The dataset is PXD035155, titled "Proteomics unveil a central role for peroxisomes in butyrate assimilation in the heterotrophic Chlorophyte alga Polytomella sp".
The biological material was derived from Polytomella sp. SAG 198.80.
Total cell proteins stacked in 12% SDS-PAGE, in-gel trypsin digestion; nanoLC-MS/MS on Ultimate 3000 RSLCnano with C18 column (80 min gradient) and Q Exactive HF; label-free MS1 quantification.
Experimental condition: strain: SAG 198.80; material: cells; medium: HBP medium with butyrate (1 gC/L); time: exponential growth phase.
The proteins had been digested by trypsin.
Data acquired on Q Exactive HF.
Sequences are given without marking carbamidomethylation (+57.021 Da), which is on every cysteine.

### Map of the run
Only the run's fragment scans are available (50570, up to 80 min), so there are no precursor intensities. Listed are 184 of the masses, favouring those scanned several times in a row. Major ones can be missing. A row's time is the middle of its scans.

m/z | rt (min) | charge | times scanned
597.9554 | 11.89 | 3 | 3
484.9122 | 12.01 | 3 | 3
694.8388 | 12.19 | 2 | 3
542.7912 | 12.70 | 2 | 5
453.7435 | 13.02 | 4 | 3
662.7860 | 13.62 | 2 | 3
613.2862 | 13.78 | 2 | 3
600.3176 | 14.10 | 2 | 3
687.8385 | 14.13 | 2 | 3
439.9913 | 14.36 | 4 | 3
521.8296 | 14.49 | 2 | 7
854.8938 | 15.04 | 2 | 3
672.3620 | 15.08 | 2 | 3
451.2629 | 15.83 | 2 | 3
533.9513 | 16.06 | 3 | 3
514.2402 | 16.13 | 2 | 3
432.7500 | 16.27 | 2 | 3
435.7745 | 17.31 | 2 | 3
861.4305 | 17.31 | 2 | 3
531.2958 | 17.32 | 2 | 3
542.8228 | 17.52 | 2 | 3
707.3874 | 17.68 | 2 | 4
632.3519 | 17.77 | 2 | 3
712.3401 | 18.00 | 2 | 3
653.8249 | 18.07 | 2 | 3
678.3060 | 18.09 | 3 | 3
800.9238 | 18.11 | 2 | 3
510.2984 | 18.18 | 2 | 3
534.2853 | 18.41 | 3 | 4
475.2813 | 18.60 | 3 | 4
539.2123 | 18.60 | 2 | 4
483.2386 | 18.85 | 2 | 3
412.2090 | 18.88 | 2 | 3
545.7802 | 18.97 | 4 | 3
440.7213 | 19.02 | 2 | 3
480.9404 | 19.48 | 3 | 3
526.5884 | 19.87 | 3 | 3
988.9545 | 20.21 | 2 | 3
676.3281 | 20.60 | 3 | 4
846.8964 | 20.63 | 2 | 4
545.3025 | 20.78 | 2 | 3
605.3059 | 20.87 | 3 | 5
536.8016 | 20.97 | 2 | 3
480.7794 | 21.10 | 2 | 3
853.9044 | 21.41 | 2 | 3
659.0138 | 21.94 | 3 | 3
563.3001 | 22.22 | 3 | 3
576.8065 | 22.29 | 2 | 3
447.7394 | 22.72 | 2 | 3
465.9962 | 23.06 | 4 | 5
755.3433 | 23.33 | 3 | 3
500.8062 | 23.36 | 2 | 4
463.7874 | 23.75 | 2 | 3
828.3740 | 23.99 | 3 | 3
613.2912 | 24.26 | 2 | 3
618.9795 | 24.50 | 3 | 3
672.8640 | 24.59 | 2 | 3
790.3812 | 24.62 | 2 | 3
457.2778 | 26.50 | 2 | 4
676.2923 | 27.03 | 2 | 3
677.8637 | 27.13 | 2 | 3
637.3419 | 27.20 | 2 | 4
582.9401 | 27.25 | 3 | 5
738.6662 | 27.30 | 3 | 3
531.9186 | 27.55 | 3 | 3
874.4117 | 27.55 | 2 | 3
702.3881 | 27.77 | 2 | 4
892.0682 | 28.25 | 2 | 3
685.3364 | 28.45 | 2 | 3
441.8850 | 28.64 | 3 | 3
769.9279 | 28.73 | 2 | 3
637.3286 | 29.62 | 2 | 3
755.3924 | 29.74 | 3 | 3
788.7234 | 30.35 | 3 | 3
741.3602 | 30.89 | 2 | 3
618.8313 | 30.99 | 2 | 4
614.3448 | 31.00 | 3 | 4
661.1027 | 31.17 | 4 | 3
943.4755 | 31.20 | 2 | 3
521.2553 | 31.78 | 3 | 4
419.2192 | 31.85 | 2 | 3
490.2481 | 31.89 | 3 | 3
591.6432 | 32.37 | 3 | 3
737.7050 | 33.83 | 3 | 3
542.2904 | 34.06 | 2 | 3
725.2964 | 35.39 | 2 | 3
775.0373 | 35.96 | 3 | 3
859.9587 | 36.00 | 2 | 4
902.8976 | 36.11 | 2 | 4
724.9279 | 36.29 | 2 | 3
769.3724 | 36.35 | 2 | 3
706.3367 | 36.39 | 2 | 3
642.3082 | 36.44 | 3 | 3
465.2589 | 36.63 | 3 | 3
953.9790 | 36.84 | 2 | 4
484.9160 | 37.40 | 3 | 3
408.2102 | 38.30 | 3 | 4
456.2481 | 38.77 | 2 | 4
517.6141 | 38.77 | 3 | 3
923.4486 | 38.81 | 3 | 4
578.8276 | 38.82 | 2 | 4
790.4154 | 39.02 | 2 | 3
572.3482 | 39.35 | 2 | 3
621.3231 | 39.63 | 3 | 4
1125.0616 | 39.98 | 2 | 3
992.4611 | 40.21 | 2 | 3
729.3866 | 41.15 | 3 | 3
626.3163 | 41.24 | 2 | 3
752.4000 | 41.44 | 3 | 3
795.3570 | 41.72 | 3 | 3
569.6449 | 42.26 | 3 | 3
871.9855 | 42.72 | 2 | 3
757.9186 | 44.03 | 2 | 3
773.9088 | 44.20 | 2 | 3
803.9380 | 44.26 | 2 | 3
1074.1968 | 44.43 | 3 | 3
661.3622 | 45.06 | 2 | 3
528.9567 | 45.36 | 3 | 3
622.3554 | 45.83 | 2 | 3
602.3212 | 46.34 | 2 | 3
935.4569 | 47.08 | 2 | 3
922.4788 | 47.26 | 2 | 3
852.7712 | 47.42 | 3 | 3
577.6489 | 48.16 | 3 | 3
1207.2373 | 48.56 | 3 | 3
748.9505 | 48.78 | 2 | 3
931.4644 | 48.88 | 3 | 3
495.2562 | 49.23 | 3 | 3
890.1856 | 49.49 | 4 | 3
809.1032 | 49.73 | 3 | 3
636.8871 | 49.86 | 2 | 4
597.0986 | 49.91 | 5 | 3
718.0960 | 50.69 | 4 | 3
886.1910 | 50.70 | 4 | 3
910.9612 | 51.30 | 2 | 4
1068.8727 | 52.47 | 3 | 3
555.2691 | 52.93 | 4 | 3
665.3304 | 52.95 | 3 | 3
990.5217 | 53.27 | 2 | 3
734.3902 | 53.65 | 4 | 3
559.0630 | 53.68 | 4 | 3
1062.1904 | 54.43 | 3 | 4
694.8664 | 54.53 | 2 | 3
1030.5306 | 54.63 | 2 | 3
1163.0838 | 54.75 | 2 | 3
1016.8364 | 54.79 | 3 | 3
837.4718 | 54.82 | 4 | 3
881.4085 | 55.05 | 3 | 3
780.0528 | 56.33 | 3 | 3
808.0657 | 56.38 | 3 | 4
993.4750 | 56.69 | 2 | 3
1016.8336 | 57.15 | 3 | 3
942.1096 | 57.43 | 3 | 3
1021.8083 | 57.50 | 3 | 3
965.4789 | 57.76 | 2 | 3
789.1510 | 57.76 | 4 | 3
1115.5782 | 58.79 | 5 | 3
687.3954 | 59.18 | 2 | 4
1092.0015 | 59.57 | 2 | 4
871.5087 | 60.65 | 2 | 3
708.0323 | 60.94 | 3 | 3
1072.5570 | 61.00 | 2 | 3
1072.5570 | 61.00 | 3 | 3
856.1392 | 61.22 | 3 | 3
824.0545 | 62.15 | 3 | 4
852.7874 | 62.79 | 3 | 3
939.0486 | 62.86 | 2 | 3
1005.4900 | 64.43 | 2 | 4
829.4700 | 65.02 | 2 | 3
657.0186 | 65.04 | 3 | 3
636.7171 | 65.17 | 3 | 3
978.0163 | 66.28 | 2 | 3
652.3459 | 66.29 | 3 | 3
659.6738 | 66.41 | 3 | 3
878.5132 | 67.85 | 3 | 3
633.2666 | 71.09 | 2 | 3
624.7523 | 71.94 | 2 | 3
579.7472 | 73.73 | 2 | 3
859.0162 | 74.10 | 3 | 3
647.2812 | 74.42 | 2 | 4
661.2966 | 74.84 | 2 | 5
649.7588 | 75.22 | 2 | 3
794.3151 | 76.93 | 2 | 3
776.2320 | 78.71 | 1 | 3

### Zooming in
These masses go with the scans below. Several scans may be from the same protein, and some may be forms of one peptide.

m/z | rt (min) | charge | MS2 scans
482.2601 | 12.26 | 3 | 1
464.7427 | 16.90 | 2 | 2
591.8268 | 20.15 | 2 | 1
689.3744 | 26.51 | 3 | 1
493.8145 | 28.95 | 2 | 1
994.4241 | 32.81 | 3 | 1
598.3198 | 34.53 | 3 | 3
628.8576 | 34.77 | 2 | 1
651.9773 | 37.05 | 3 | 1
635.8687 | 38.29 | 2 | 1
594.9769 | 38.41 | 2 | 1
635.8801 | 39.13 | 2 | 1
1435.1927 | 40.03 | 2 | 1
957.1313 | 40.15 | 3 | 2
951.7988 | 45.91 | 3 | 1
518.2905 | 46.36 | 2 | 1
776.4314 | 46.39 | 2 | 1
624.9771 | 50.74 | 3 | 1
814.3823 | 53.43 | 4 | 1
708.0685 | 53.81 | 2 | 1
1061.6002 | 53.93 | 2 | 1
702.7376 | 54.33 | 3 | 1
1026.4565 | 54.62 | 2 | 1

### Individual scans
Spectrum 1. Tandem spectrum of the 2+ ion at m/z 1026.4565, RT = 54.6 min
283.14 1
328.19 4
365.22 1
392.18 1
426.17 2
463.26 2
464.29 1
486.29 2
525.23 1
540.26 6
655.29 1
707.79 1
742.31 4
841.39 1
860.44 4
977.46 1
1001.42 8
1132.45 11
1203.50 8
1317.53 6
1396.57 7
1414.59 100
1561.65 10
Matched peaks: 540.26 [y4] | 655.29 [y5] | 742.31 [y6] | 841.39 [y7] | 1001.42 [y8] | 1132.45 [y9] | 1203.50 [y10] | 1317.53 [y11] | 1414.59 [y12] | 707.79 [y12^2+] | 1561.65 [y13] | 328.19 [b3] | 1396.57 [y12-H2O] | 283.14 [int(PNA)] | 392.18 [int(LDY)] | 426.17 [int(DYF)]
Top candidate: VLDYFPNAMCVSDFMSR
Estimated probability: 99%
From: Limiting CO2-inducible protein B/C beta carbonyic anhydrase domain-containing protein (PPAR00522_LOCUS7207, A0A7S0YBD0, Polytomella parva)

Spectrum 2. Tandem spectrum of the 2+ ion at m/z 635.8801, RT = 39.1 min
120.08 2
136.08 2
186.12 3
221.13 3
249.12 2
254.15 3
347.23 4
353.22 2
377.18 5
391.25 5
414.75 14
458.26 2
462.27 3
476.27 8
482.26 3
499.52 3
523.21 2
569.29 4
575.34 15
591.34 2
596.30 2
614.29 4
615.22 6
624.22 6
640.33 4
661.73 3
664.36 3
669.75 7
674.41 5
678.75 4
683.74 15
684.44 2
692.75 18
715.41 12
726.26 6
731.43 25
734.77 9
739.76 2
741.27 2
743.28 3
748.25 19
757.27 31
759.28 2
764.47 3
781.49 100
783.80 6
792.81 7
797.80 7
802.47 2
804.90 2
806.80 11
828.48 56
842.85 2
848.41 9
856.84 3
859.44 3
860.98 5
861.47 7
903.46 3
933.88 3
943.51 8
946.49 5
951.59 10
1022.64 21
Matched peaks: 684.44 [y6] | 781.49 [y7] | 391.25 [y7^2+] | 951.59 [y9] | 1022.64 [y10] | 249.12 [b2] | 377.18 [b4] | 764.47 [y7-NH3] | 221.13 [a2] | 120.08 [immonium F]
Top candidate: TFAGIPPSIIVR
Estimated probability: 90%
From: Limiting CO2-inducible protein B/C beta carbonyic anhydrase domain-containing protein (PPAR00522_LOCUS7207, A0A7S0YBD0, Polytomella parva)

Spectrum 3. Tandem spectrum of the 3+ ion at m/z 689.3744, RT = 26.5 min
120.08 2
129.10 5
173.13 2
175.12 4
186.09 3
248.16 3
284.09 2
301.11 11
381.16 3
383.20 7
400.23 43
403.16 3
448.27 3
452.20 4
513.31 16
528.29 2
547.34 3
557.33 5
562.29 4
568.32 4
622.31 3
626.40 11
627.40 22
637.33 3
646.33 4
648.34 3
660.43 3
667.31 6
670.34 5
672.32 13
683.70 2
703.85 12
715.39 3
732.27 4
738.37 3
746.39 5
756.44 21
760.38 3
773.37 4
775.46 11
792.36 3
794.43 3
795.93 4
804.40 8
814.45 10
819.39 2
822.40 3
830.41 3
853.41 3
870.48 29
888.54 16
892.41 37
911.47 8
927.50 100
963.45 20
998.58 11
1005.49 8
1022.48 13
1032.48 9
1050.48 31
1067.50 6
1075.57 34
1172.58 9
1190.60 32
Matched peaks: 248.16 [y2] | 448.27 [y4] | 547.34 [y5] | 660.43 [y6] | 775.46 [y7] | 888.54 [y8] | 892.41 [b7] | 963.45 [b8] | 1050.48 [b9] | 646.33 [b11^2+] | 703.85 [b12^2+] | 129.10 [y1-H2O] | 1032.48 [b9-H2O] | 637.33 [b11-H2O^2+] | 1022.48 [a9] | 683.70 [p-NH3^3+]
Top candidate: IRYESQDASKLDLVSLTK
Estimated probability: 99%
From: Limiting CO2-inducible protein B/C beta carbonyic anhydrase domain-containing protein (PPAR00522_LOCUS7207, A0A7S0YBD0, Polytomella parva)

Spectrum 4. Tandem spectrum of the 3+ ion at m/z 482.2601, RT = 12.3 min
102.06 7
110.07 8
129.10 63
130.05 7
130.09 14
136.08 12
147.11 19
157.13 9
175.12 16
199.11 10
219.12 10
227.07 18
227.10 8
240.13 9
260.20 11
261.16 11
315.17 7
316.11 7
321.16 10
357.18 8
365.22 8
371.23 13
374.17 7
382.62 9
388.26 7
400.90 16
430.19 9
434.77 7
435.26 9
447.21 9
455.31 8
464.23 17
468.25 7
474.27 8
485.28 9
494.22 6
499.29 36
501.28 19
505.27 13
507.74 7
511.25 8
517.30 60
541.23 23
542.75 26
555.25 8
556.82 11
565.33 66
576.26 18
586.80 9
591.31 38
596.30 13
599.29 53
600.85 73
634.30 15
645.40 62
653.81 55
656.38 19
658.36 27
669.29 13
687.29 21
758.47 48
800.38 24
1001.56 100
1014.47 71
Matched peaks: 147.11 [y1] | 260.20 [y2] | 388.26 [y3] | 517.30 [y4] | 645.40 [y5] | 758.47 [y6] | 1001.56 [y8] | 501.28 [y8^2+] | 565.33 [y9^2+] | 600.85 [y10^2+] | 400.90 [y10^3+] | 658.36 [y11^2+] | 130.05 [b1] | 316.11 [b3] | 687.29 [b6] | 800.38 [b7] | 129.10 [y1-H2O] | 130.09 [y1-NH3] | 371.23 [y3-NH3] | 499.29 [y4-H2O] | 434.77 [y7-H2O^2+] | 435.26 [y7-NH3^2+] | 556.82 [y9-NH3^2+] | 227.07 [b2-H2O] | 541.23 [b5-H2O] | 669.29 [b6-H2O] | 102.06 [a1] | 315.17 [int(DAK)] | 357.18 [int(DQL)]
Top candidate: (ac)-SDAKDQLKEQLK
Estimated probability: 99%
From: cytochrome-c oxidase (PPAR00522_LOCUS13761, A0A7S0V2N7, Polytomella parva)

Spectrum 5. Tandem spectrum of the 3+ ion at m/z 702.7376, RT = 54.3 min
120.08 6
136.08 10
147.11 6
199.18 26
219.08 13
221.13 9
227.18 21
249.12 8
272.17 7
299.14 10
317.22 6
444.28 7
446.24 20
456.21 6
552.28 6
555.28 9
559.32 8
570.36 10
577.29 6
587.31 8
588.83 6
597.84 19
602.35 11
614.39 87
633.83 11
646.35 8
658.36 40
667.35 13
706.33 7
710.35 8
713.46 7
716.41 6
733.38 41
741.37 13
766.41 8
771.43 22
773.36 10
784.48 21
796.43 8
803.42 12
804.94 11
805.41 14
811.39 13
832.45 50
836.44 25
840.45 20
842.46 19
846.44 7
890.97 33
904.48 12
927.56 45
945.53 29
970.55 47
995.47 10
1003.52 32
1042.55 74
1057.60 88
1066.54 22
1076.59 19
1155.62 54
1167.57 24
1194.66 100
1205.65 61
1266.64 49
Matched peaks: 147.11 [y1] | 317.22 [y3] | 614.39 [y6] | 713.46 [y7] | 784.48 [y8] | 1057.60 [y10] | 1194.66 [y11] | 597.84 [y11^2+] | 804.94 [y15^2+] | 840.45 [y16^2+] | 890.97 [y17^2+] | 227.18 [b2] | 588.83 [y11-H2O^2+] | 796.43 [y15-NH3^2+] | 199.18 [a2]
Top candidate: LLVTASDVIHSWAVPSLGIK
Estimated probability: 99%
From: cytochrome-c oxidase (PPAR00522_LOCUS13761, A0A7S0V2N7, Polytomella parva)

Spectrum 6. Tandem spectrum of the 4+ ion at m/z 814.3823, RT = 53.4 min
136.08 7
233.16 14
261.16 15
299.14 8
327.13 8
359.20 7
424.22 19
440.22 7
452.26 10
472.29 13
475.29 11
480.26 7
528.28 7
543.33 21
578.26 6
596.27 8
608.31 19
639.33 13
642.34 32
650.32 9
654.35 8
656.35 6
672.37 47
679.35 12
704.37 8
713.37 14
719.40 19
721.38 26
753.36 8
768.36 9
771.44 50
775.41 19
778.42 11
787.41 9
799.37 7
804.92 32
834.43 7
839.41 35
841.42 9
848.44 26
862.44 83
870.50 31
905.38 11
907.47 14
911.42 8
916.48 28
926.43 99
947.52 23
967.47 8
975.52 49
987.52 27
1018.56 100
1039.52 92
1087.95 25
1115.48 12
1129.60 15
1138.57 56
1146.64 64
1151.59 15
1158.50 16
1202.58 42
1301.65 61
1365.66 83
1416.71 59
Matched peaks: 359.20 [y3] | 472.29 [y4] | 543.33 [y5] | 672.37 [y6] | 771.44 [y7] | 870.50 [y8] | 528.28 [y14^3+] | 596.27 [b5] | 905.38 [b16^2+] | 1087.95 [b19^2+] | 654.35 [y6-H2O] | 578.26 [b5-H2O] | 136.08 [immonium Y]
Top candidate: EGVFYGQCSEICGANHSFMPIVVEAISPR
Estimated probability: 90%
From: cytochrome-c oxidase (PPAR00522_LOCUS13761, A0A7S0V2N7, Polytomella parva)
Looks chimeric with: FIYYLSAEFLM(ox)GR/2 at m/z 813.41, with 261.16 [b2] | 424.22 [b3] | 639.33 [y5] | 839.41 [y7] | 1365.66 [y11]

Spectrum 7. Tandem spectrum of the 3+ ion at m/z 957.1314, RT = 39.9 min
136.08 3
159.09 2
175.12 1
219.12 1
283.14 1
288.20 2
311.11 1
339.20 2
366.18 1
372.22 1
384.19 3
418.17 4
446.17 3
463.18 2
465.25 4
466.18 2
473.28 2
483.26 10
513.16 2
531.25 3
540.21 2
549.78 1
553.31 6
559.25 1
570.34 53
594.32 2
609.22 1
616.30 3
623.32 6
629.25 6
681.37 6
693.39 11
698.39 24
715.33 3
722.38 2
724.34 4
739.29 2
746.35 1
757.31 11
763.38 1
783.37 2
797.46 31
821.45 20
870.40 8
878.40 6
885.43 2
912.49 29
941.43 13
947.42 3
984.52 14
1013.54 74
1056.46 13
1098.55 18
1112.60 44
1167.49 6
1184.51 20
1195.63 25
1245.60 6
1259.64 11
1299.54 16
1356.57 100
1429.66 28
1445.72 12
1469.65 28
Matched peaks: 175.12 [y1] | 288.20 [y2] | 473.28 [y4] | 570.34 [y5] | 698.39 [y6] | 797.46 [y7] | 912.49 [y8] | 1013.54 [y9] | 1112.60 [y10] | 1259.64 [y11] | 483.26 [b5] | 693.39 [b7] | 821.45 [b8] | 984.52 [b9] | 1098.55 [b10] | 553.31 [y5-NH3] | 681.37 [y6-NH3] | 465.25 [b5-H2O] | 1429.66 [b13-H2O] | 283.14 [int(QPG)] | 311.11 [int(YM(ox))] | 339.20 [int(QPI)] | 384.19 [int(PASQ)] | 463.18 [int(M(ox)VTD)] | 513.16 [int(DSYM(ox))] | 540.21 [int(YNFD)] | 594.32 [int(PASQPI)] | 763.38 [int(PIQYNF)] | 136.08 [immonium Y]
Top candidate: VPASQPIQYNFDSYM(ox)VTDVQPGQLR
Estimated probability: 98%
From: cytochrome-c oxidase (PPAR00522_LOCUS13761, A0A7S0V2N7, Polytomella parva)
Looks chimeric with: GSDWLGDQDAIQYMCR/2 at m/z 957.91, with 446.17 [b4] | 559.25 [b5] | 629.25 [y4] | 757.31 [y5] | 870.40 [y6] | 1056.46 [y8] | 1184.51 [y9] | 1299.54 [y10] | 1356.57 [y11] | 1469.65 [y12]

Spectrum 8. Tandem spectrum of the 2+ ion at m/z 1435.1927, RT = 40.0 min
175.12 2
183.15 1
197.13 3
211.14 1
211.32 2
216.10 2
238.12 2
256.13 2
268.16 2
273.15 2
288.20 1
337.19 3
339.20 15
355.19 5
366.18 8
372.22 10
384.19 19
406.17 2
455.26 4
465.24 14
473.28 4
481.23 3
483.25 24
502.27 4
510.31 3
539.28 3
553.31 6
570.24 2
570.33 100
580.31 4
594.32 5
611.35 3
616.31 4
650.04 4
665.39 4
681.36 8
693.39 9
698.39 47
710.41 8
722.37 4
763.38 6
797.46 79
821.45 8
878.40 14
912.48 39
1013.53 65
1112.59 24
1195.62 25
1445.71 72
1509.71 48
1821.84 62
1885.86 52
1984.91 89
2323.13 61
The same neutral mass as scan 7, in a different charge state and at about the same time. Recurring here: scan 7's y2, y4, y5, y6, y7, y8, y9 and y10.
Matched peaks: 175.12 [y1] | 288.20 [y2] | 473.28 [y4] | 570.33 [y5] | 698.39 [y6] | 797.46 [y7] | 912.48 [y8] | 1013.53 [y9] | 1112.59 [y10] | 1885.86 [y16] | 197.13 [b2] | 268.16 [b3] | 355.19 [b4] | 483.25 [b5] | 580.31 [b6] | 693.39 [b7] | 821.45 [b8] | 553.31 [y5-NH3] | 681.36 [y6-NH3] | 2323.13 [y20-CH4SO] | 337.19 [b4-H2O] | 465.24 [b5-H2O] | 455.26 [a5] | 183.15 [int(PI-CO)] | 211.14 [int(PI)] | 216.10 [int(SQ)] | 238.12 [int(PAS-H2O)] | 256.13 [int(PAS)] | 339.20 [int(QPI)] | 384.19 [int(PASQ)] | 406.17 [int(QYN)] | 502.27 [int(PIQY)] | 594.32 [int(PASQPI)] | 616.31 [int(PIQYN)] | 763.38 [int(PIQYNF)]
Top candidate: VPASQPIQYNFDSYM(ox)VTDVQPGQLR
Estimated probability: 99%
From: cytochrome-c oxidase (PPAR00522_LOCUS13761, A0A7S0V2N7, Polytomella parva)

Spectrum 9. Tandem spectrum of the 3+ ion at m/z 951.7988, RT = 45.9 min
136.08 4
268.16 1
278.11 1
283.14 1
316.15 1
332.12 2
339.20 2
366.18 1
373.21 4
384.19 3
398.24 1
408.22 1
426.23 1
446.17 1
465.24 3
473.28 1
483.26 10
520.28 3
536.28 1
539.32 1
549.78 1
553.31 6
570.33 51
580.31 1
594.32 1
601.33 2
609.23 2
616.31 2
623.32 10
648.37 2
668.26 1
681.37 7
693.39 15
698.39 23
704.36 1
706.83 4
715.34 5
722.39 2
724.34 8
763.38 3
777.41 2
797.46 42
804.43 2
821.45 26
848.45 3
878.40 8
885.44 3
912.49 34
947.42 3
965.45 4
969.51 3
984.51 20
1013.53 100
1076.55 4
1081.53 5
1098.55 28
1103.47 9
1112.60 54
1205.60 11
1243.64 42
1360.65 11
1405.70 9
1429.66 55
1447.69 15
Against scan 8, the neutral mass is about 16.00 Da lighter. Shared peaks include scan 8's b8, y4, y5, y6, y7, y8, y9 and y10.
Matched peaks: 473.28 [y4] | 570.33 [y5] | 698.39 [y6] | 797.46 [y7] | 912.49 [y8] | 1013.53 [y9] | 1112.60 [y10] | 1243.64 [y11] | 268.16 [b3] | 483.26 [b5] | 580.31 [b6] | 693.39 [b7] | 821.45 [b8] | 984.51 [b9] | 1098.55 [b10] | 1360.65 [b12] | 1447.69 [b13] | 553.31 [y5-NH3] | 681.37 [y6-NH3] | 465.24 [b5-H2O] | 804.43 [b8-NH3] | 1081.53 [b10-NH3] | 1429.66 [b13-H2O] | 278.11 [int(YN)] | 283.14 [int(QPG)] | 316.15 [int(VTD)] | 339.20 [int(QPI)] | 384.19 [int(PASQ)] | 426.23 [int(SQPI)] | 594.32 [int(PASQPI)] | 616.31 [int(PIQYN)] | 763.38 [int(PIQYNF)] | 136.08 [immonium Y]
Top candidate: VPASQPIQYNFDSYMVTDVQPGQLR
Estimated probability: 90%
Next best: PVASQPIQYNFDSYMVTDVQPGQLR (confidence 10%)
From: cytochrome-c oxidase (PPAR00522_LOCUS13761, A0A7S0V2N7, Polytomella parva)

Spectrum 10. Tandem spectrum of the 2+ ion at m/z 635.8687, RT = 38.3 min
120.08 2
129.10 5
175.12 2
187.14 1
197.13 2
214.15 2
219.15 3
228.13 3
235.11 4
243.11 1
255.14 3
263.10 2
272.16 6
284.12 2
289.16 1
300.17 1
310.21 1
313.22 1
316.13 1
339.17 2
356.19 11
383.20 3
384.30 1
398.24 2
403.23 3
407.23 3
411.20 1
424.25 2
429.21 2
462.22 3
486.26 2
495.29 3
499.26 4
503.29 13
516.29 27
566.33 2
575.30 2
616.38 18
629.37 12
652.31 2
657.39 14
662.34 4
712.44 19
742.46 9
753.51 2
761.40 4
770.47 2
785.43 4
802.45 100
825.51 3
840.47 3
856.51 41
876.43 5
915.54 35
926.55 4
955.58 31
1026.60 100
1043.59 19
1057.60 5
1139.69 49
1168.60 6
Matched peaks: 175.12 [y1] | 289.16 [y2] | 503.29 [y4] | 616.38 [y5] | 802.45 [y6] | 915.54 [y7] | 1043.59 [y8] | 228.13 [b2] | 356.19 [b3] | 486.26 [y4-NH3] | 785.43 [y6-NH3] | 339.17 [b3-NH3]
Top candidate: LNQIWLTINR
Estimated probability: 99%
From: cytochrome-c oxidase (PPAR00522_LOCUS13761, A0A7S0V2N7, Polytomella parva)

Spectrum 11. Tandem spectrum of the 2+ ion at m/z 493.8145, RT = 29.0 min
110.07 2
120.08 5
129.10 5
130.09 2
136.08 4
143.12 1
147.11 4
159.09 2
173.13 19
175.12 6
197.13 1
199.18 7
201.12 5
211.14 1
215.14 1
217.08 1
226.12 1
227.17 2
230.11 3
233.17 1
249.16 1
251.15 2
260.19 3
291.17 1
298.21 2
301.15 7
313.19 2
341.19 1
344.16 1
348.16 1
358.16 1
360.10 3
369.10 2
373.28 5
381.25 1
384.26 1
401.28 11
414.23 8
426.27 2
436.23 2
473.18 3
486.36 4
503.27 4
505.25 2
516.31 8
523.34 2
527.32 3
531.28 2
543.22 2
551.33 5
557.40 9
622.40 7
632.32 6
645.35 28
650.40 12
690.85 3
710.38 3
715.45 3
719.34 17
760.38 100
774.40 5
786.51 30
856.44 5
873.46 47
Matched peaks: 147.11 [y1] | 260.19 [y2] | 373.28 [y3] | 486.36 [y4] | 557.40 [y5] | 786.51 [y7] | 201.12 [b2] | 129.10 [y1-H2O] | 130.09 [y1-NH3] | 173.13 [a2]
Top candidate: SITQAILLK
Estimated probability: 90%
From: Uncharacterized protein (PPAR00522_LOCUS17243, A0A7S0YKQ4, Polytomella parva)

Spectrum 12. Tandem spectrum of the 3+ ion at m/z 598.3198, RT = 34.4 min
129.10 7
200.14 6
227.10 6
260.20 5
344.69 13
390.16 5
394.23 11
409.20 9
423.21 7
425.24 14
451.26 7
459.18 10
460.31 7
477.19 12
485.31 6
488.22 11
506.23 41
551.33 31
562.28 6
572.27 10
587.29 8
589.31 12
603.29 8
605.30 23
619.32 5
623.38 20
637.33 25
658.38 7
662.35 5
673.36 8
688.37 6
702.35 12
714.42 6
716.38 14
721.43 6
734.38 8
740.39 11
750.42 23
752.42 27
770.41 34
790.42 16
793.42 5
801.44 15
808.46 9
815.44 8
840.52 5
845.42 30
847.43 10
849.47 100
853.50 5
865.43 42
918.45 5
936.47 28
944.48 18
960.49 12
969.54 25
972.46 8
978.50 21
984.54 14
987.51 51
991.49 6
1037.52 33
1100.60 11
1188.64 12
Matched peaks: 260.20 [y2] | 460.31 [y4] | 623.38 [y5] | 752.42 [y6] | 849.47 [y7] | 425.24 [y7^2+] | 978.50 [y8] | 1188.64 [y10] | 770.41 [y13^2+] | 847.43 [y15^2+] | 605.30 [b6] | 702.35 [b7] | 815.44 [b8] | 944.48 [b9] | 129.10 [y1-H2O] | 587.29 [b6-H2O] | 390.16 [int(PEY)] | 477.19 [int(PEYS)] | 506.23 [int(PGVHD)] | 603.29 [int(PGVHDP)]
Top candidate: VPGVHDPLEPEYSILK
Estimated probability: 99%
From: Limiting CO2-inducible protein B/C beta carbonyic anhydrase domain-containing protein (PPAR00522_LOCUS7207, A0A7S0YBD0, Polytomella parva)

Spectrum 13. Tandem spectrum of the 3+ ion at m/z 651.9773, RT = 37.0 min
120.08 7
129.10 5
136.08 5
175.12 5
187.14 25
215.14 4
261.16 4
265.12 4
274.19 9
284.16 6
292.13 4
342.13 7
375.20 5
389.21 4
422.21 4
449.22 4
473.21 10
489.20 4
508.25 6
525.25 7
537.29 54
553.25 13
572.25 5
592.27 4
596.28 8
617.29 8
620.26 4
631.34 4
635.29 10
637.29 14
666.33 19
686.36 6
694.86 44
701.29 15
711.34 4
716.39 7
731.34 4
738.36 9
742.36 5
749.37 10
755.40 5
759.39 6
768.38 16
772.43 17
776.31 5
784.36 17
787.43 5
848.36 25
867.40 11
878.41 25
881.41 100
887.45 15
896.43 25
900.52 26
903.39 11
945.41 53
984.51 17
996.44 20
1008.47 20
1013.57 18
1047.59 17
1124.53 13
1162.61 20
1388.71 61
Matched peaks: 175.12 [y1] | 572.25 [y4] | 701.29 [y5] | 848.36 [y6] | 945.41 [y7] | 473.21 [y7^2+] | 422.21 [b5] | 553.25 [b6] | 666.33 [b7] | 896.43 [b9] | 508.25 [y4-CH4SO] | 637.29 [y5-CH4SO] | 784.36 [y6-CH4SO] | 881.41 [y7-CH4SO] | 749.37 [b8-H2O] | 878.41 [b9-H2O] | 129.10 [a2] | 120.08 [immonium F] | 136.08 [immonium Y]
Top candidate: GVHGAMLTEIPFEYM(ox)SR
Estimated probability: 99%
From: Limiting CO2-inducible protein B/C beta carbonyic anhydrase domain-containing protein (PPAR00522_LOCUS7207, A0A7S0YBD0, Polytomella parva)
Looks chimeric with: STLLFYTKEEAAAFCAK/3 at m/z 650.66, with 525.25 [y4] | 596.28 [y5] | 738.36 [y7] | 867.40 [y8] | 996.44 [y9] | 1124.53 [y10]

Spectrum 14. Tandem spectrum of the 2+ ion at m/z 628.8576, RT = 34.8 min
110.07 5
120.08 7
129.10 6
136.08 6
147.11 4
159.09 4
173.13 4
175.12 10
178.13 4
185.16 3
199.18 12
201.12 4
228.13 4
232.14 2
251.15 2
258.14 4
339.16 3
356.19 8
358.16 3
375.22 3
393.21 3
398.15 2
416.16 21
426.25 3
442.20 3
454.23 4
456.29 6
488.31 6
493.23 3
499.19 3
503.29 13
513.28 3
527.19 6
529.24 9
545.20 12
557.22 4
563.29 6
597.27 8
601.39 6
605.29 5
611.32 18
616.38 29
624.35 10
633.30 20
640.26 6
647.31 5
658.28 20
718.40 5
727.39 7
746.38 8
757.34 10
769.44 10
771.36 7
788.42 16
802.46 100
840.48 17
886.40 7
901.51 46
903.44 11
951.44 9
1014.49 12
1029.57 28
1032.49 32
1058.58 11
Matched peaks: 175.12 [y1] | 503.29 [y4] | 616.38 [y5] | 802.46 [y6] | 901.51 [y7] | 1029.57 [y8] | 228.13 [b2] | 356.19 [b3] | 393.21 [y6-NH3^2+] | 339.16 [b3-NH3] | 159.09 [immonium W]
Top candidate: LNQVWLTINR
Estimated probability: 95%
From: a variant or close relative of cytochrome-c oxidase (PPAR00522_LOCUS13761, A0A7S0V2N7, Polytomella parva)

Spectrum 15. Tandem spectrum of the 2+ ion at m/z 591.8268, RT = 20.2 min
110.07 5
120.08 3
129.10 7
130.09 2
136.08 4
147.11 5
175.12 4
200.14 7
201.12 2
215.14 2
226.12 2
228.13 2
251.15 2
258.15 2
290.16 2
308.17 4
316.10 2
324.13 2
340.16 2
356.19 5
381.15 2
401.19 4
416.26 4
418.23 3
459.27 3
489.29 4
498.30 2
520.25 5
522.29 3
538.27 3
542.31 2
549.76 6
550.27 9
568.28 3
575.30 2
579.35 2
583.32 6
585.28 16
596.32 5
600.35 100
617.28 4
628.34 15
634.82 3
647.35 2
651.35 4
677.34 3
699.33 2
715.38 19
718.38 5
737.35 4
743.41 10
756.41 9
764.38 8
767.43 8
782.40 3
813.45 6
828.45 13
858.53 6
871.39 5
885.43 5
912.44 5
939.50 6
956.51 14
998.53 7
Matched peaks: 147.11 [y1] | 418.23 [y4] | 858.53 [y8] | 498.30 [y9^2+] | 324.13 [b3] | 651.35 [b6] | 129.10 [y1-H2O] | 130.09 [y1-NH3] | 258.15 [y2-H2O] | 489.29 [y9-H2O^2+] | 520.25 [b5-H2O] | 110.07 [immonium H]
Top candidate: DAHTLLIAAEK isolated at M+1
Estimated probability: 85%
From: Uncharacterized protein (PPAR00522_LOCUS17243, A0A7S0YKQ4, Polytomella parva)

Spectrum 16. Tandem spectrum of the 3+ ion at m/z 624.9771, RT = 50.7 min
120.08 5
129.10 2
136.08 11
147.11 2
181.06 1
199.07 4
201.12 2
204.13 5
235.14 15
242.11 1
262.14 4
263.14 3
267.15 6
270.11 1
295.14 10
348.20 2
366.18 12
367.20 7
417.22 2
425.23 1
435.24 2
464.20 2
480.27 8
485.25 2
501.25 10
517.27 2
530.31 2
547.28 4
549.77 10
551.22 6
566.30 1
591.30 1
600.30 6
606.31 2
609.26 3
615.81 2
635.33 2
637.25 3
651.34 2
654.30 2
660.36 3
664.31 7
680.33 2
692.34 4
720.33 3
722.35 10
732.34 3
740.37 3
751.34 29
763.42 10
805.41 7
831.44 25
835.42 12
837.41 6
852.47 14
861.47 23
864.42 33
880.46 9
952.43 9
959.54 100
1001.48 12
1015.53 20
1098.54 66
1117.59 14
Matched peaks: 147.11 [y1] | 262.14 [y2] | 464.20 [y4] | 551.22 [y5] | 664.31 [y6] | 751.34 [y7] | 864.42 [y8] | 1001.48 [y9] | 501.25 [y9^2+] | 1098.54 [y10] | 549.77 [y10^2+] | 263.14 [b2] | 129.10 [y1-H2O] | 235.14 [a2] | 348.20 [int(PHI)] | 366.18 [int(FFA)] | 435.24 [int(PHIS)] | 120.08 [immonium F] | 136.08 [immonium Y]
Top candidate: YVFFAFPHISISSDDK
Estimated probability: 99%
From: Limiting CO2-inducible protein B/C beta carbonyic anhydrase domain-containing protein (PPAR00522_LOCUS7207, A0A7S0YBD0, Polytomella parva)

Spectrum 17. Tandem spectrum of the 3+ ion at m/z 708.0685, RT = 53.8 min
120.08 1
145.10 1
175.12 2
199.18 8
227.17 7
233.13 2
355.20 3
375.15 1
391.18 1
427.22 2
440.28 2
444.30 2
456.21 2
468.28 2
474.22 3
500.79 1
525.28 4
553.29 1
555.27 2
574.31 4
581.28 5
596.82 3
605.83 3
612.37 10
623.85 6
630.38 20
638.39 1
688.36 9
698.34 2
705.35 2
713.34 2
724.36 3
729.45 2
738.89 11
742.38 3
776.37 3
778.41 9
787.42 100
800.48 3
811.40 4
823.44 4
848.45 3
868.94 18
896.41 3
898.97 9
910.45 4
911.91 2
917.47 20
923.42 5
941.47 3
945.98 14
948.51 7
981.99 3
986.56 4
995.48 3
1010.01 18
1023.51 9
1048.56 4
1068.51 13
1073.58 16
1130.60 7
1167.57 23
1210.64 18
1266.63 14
Matched peaks: 630.38 [y6] | 729.45 [y7] | 800.48 [y8] | 986.56 [y9] | 1073.58 [y10] | 1210.64 [y11] | 605.83 [y11^2+] | 848.45 [y16^2+] | 898.97 [y17^2+] | 948.51 [y18^2+] | 227.17 [b2] | 612.37 [y6-H2O] | 596.82 [y11-H2O^2+] | 688.36 [b13-H2O^2+] | 199.18 [a2] | 375.15 [int(TASD)]
Top candidate: LLVTASDVIHSWAVP(ox)SLGIK
Estimated probability: 35%
From: cytochrome-c oxidase (PPAR00522_LOCUS13761, A0A7S0V2N7, Polytomella parva), if the peptide is right

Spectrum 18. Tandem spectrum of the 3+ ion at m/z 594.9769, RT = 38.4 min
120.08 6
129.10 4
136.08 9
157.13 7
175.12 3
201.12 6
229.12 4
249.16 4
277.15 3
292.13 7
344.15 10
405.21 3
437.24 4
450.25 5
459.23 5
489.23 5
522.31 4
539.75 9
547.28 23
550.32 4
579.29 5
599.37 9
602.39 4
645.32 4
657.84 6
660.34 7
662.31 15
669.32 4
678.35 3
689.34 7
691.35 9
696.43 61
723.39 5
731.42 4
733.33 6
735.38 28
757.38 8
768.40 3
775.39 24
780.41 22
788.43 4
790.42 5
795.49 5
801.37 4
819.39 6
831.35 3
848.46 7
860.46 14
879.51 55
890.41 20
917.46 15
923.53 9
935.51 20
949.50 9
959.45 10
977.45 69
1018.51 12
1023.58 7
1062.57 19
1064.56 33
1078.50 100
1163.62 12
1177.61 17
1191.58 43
Matched peaks: 602.39 [y5] | 731.42 [y6] | 935.51 [y8] | 1064.56 [y9] | 1163.62 [y10] | 229.12 [b2] | 344.15 [b3] | 129.10 [y1-H2O] | 201.12 [a2] | 120.08 [immonium F] | 136.08 [immonium Y]
Top candidate: LDDLYVEGFEIKDVK
Estimated probability: 90%
From: K Homology domain-containing protein (PPAR00522_LOCUS13757, A0A7S0V6H5, Polytomella parva)

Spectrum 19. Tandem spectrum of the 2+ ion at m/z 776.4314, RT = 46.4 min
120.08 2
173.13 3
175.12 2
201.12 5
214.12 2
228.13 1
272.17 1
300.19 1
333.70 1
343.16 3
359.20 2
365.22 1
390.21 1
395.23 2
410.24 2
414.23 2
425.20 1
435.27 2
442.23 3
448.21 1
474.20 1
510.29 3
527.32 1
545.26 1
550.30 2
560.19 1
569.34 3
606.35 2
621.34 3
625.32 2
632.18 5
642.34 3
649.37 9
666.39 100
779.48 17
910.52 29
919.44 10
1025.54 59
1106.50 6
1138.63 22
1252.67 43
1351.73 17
Matched peaks: 175.12 [y1] | 272.17 [y2] | 359.20 [y3] | 569.34 [y5] | 666.39 [y6] | 779.48 [y7] | 910.52 [y8] | 1025.54 [y9] | 1138.63 [y10] | 1252.67 [y11] | 1351.73 [y12] | 201.12 [b2] | 300.19 [b3] | 414.23 [b4] | 527.32 [b5] | 649.37 [y6-NH3] | 510.29 [b5-NH3] | 625.32 [b6-NH3] | 173.13 [a2] | 214.12 [int(VN)] | 228.13 [int(NL)] | 343.16 [int(NLD)] | 395.23 [int(PPLS)] | 442.23 [int(VNLD)] | 474.20 [int(NLDM)]
Top candidate: TVVNLDMIPPLSPR
Estimated probability: 99%
From: Limiting CO2-inducible protein B/C beta carbonyic anhydrase domain-containing protein (PPAR00522_LOCUS7207, A0A7S0YBD0, Polytomella parva)

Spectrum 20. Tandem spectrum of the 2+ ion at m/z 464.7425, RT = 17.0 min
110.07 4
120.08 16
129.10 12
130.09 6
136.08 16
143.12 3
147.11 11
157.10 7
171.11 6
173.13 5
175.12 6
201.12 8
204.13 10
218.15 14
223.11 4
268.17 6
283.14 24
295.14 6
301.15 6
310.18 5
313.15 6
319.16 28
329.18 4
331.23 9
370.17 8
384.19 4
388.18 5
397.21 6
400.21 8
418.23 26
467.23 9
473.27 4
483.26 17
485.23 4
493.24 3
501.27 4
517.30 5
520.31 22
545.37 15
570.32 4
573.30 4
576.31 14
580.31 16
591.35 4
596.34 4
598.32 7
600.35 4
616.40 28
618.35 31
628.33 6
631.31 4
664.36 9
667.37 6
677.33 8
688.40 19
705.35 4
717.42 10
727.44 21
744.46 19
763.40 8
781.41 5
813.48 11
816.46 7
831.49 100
Matched peaks: 147.11 [y1] | 204.13 [y2] | 319.16 [y3] | 418.23 [y4] | 517.30 [y5] | 618.35 [y6] | 781.41 [y7] | 129.10 [y1-H2O] | 130.09 [y1-NH3] | 301.15 [y3-H2O] | 763.40 [y7-H2O] | 493.24 [b4-H2O] | 283.14 [a2] | 120.08 [immonium F] | 136.08 [immonium Y]
Top candidate: FYTVVN(deam)GK
Estimated probability: 99%
From: Limiting CO2-inducible protein B/C beta carbonyic anhydrase domain-containing protein (PPAR00522_LOCUS7207, A0A7S0YBD0, Polytomella parva)

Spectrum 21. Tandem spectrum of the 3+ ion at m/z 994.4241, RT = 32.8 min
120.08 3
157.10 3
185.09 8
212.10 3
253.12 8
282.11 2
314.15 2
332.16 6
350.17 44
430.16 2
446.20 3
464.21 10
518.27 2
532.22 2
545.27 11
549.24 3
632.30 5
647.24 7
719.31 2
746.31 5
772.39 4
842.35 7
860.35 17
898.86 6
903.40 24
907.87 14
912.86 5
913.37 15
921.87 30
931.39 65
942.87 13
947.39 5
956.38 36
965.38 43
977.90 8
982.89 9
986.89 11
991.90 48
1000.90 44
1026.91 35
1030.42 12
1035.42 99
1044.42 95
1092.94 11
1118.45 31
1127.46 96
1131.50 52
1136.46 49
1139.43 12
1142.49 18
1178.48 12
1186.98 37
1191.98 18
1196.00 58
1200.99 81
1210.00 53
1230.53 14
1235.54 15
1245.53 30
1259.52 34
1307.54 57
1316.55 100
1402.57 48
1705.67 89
Matched peaks: 253.12 [y2] | 350.17 [y3] | 464.21 [y4] | 532.22 [b4] | 647.24 [b5] | 746.31 [b6] | 860.35 [b7] | 931.39 [b8] | 1142.49 [b10] | 1402.57 [b12] | 1705.67 [b15] | 921.87 [b16^2+] | 965.38 [b17^2+] | 1000.90 [b18^2+] | 1044.42 [b19^2+] | 1092.94 [b20^2+] | 1136.46 [b21^2+] | 1210.00 [b22^2+] | 1259.52 [b23^2+] | 1316.55 [b24^2+] | 332.16 [y3-H2O] | 446.20 [y4-H2O] | 545.27 [y5-H2O] | 842.35 [b7-H2O] | 913.37 [b8-H2O] | 912.86 [b16-H2O^2+] | 956.38 [b17-H2O^2+] | 991.90 [b18-H2O^2+] | 1035.42 [b19-H2O^2+] | 1127.46 [b21-H2O^2+] | 1200.99 [b22-H2O^2+] | 1307.54 [b24-H2O^2+] | 903.40 [a8] | 157.10 [int(SP-CO)] | 185.09 [int(SP)] | 212.10 [int(PN)] | 120.08 [immonium F]
Top candidate: EMDRDVNAPNMETSDHSASPSFVNPSF
Estimated probability: 99%
From: Limiting CO2-inducible protein B/C beta carbonyic anhydrase domain-containing protein (PPAR00522_LOCUS7207, A0A7S0YBD0, Polytomella parva)

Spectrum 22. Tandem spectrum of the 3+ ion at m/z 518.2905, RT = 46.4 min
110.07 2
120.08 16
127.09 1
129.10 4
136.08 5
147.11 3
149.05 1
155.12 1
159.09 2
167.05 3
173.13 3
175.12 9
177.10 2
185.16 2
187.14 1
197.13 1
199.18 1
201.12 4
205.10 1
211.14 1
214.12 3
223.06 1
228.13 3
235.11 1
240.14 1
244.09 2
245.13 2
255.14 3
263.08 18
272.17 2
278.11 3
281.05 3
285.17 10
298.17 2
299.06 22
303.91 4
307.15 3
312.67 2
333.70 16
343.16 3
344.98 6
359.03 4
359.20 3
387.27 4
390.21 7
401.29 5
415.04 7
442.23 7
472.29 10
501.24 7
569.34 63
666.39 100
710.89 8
Matched peaks: 175.12 [y1] | 272.17 [y2] | 359.20 [y3] | 472.29 [y4] | 569.34 [y5] | 285.17 [y5^2+] | 666.39 [y6] | 333.70 [y6^2+] | 201.12 [b2] | 255.14 [y2-NH3] | 228.13 [y4-NH3^2+] | 173.13 [a2] | 211.14 [int(IP)] | 214.12 [int(VN)] | 298.17 [int(PLS)] | 343.16 [int(NLD)] | 442.23 [int(VNLD)]
Top candidate: TVVNLDMIPPLSPR isolated at M+1
Estimated probability: 98%
From: Limiting CO2-inducible protein B/C beta carbonyic anhydrase domain-containing protein (PPAR00522_LOCUS7207, A0A7S0YBD0, Polytomella parva)

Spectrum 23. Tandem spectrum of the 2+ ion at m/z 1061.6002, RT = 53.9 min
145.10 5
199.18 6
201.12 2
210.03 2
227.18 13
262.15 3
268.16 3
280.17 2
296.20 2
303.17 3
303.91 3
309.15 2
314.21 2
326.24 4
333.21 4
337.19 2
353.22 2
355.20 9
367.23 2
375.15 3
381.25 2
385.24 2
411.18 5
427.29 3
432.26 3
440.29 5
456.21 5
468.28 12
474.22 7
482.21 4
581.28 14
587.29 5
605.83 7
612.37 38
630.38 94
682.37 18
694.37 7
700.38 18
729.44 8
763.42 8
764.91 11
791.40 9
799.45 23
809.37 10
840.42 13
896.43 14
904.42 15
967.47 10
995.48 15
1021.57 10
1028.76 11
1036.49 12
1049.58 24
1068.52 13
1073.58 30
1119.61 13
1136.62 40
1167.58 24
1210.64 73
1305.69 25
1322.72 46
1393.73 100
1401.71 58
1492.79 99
Matched peaks: nothing assigned
Top candidate: no peptide assigned

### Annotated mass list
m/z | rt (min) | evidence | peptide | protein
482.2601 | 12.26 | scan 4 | (ac)-SDAKDQLKEQLK | cytochrome-c oxidase (A0A7S0V2N7)
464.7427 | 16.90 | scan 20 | FYTVVN(deam)GK | Limiting CO2-inducible protein B/C beta carbonyic anhydrase domain-containing protein (A0A7S0YBD0)
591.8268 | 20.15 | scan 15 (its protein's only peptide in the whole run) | DAHTLLIAAEK isolated at M+1 | Uncharacterized protein (A0A7S0YKQ4) (rests on one peptide)
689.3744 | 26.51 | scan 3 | IRYESQDASKLDLVSLTK | Limiting CO2-inducible protein B/C beta carbonyic anhydrase domain-containing protein (A0A7S0YBD0)
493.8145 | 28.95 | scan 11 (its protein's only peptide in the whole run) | SITQAILLK | Uncharacterized protein (A0A7S0YKQ4) (rests on one peptide)
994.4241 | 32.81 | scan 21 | EMDRDVNAPNMETSDHSASPSFVNPSF | Limiting CO2-inducible protein B/C beta carbonyic anhydrase domain-containing protein (A0A7S0YBD0)
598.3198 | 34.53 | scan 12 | VPGVHDPLEPEYSILK | Limiting CO2-inducible protein B/C beta carbonyic anhydrase domain-containing protein (A0A7S0YBD0)
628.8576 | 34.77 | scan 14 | LNQVWLTINR | a variant or close relative of cytochrome-c oxidase (A0A7S0V2N7)
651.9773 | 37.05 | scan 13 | GVHGAMLTEIPFEYM(ox)SR | Limiting CO2-inducible protein B/C beta carbonyic anhydrase domain-containing protein (A0A7S0YBD0)
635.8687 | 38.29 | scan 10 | LNQIWLTINR | cytochrome-c oxidase (A0A7S0V2N7)
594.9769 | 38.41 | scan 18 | LDDLYVEGFEIKDVK | K Homology domain-containing protein (A0A7S0V6H5)
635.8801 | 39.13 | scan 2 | TFAGIPPSIIVR | Limiting CO2-inducible protein B/C beta carbonyic anhydrase domain-containing protein (A0A7S0YBD0)
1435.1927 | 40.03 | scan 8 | VPASQPIQYNFDSYM(ox)VTDVQPGQLR | cytochrome-c oxidase (A0A7S0V2N7)
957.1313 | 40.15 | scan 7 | VPASQPIQYNFDSYM(ox)VTDVQPGQLR | cytochrome-c oxidase (A0A7S0V2N7)
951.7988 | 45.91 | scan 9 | VPASQPIQYNFDSYMVTDVQPGQLR | cytochrome-c oxidase (A0A7S0V2N7)
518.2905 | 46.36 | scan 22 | TVVNLDMIPPLSPR isolated at M+1 | Limiting CO2-inducible protein B/C beta carbonyic anhydrase domain-containing protein (A0A7S0YBD0)
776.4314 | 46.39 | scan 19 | TVVNLDMIPPLSPR | Limiting CO2-inducible protein B/C beta carbonyic anhydrase domain-containing protein (A0A7S0YBD0)
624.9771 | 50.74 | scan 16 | YVFFAFPHISISSDDK | Limiting CO2-inducible protein B/C beta carbonyic anhydrase domain-containing protein (A0A7S0YBD0)
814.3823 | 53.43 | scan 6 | EGVFYGQCSEICGANHSFMPIVVEAISPR | cytochrome-c oxidase (A0A7S0V2N7)
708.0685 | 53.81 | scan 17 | LLVTASDVIHSWAVP(ox)SLGIK (only a guess) | cytochrome-c oxidase (A0A7S0V2N7), if the peptide is right
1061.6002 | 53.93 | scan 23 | not assigned | -
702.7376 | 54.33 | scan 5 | LLVTASDVIHSWAVPSLGIK | cytochrome-c oxidase (A0A7S0V2N7)
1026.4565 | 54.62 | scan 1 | VLDYFPNAMCVSDFMSR | Limiting CO2-inducible protein B/C beta carbonyic anhydrase domain-containing protein (A0A7S0YBD0)

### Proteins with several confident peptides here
- Scans 1, 2, 3, 12, 13, 16, 19, 20, 21 and 22: 9 peptides of Limiting CO2-inducible protein B/C beta carbonyic anhydrase domain-containing protein (PPAR00522_LOCUS7207, A0A7S0YBD0, Polytomella parva). These scans cover residues 65-81, 156-171, 217-232, 239-256, 312-319, 321-334, 343-371 and 429-455 of its 455 residues.
- Scans 4, 5, 6, 7, 8, 9, 10 and 14: 6 peptides of cytochrome-c oxidase (PPAR00522_LOCUS13761, A0A7S0V2N7, Polytomella parva) or of its close relatives. Scan 17 may belong here too.
- Scans 11 and 15: 2 peptides of Uncharacterized protein (PPAR00522_LOCUS17243, A0A7S0YKQ4, Polytomella parva). These scans cover residues 95-103 and 118-128 of its 156 residues.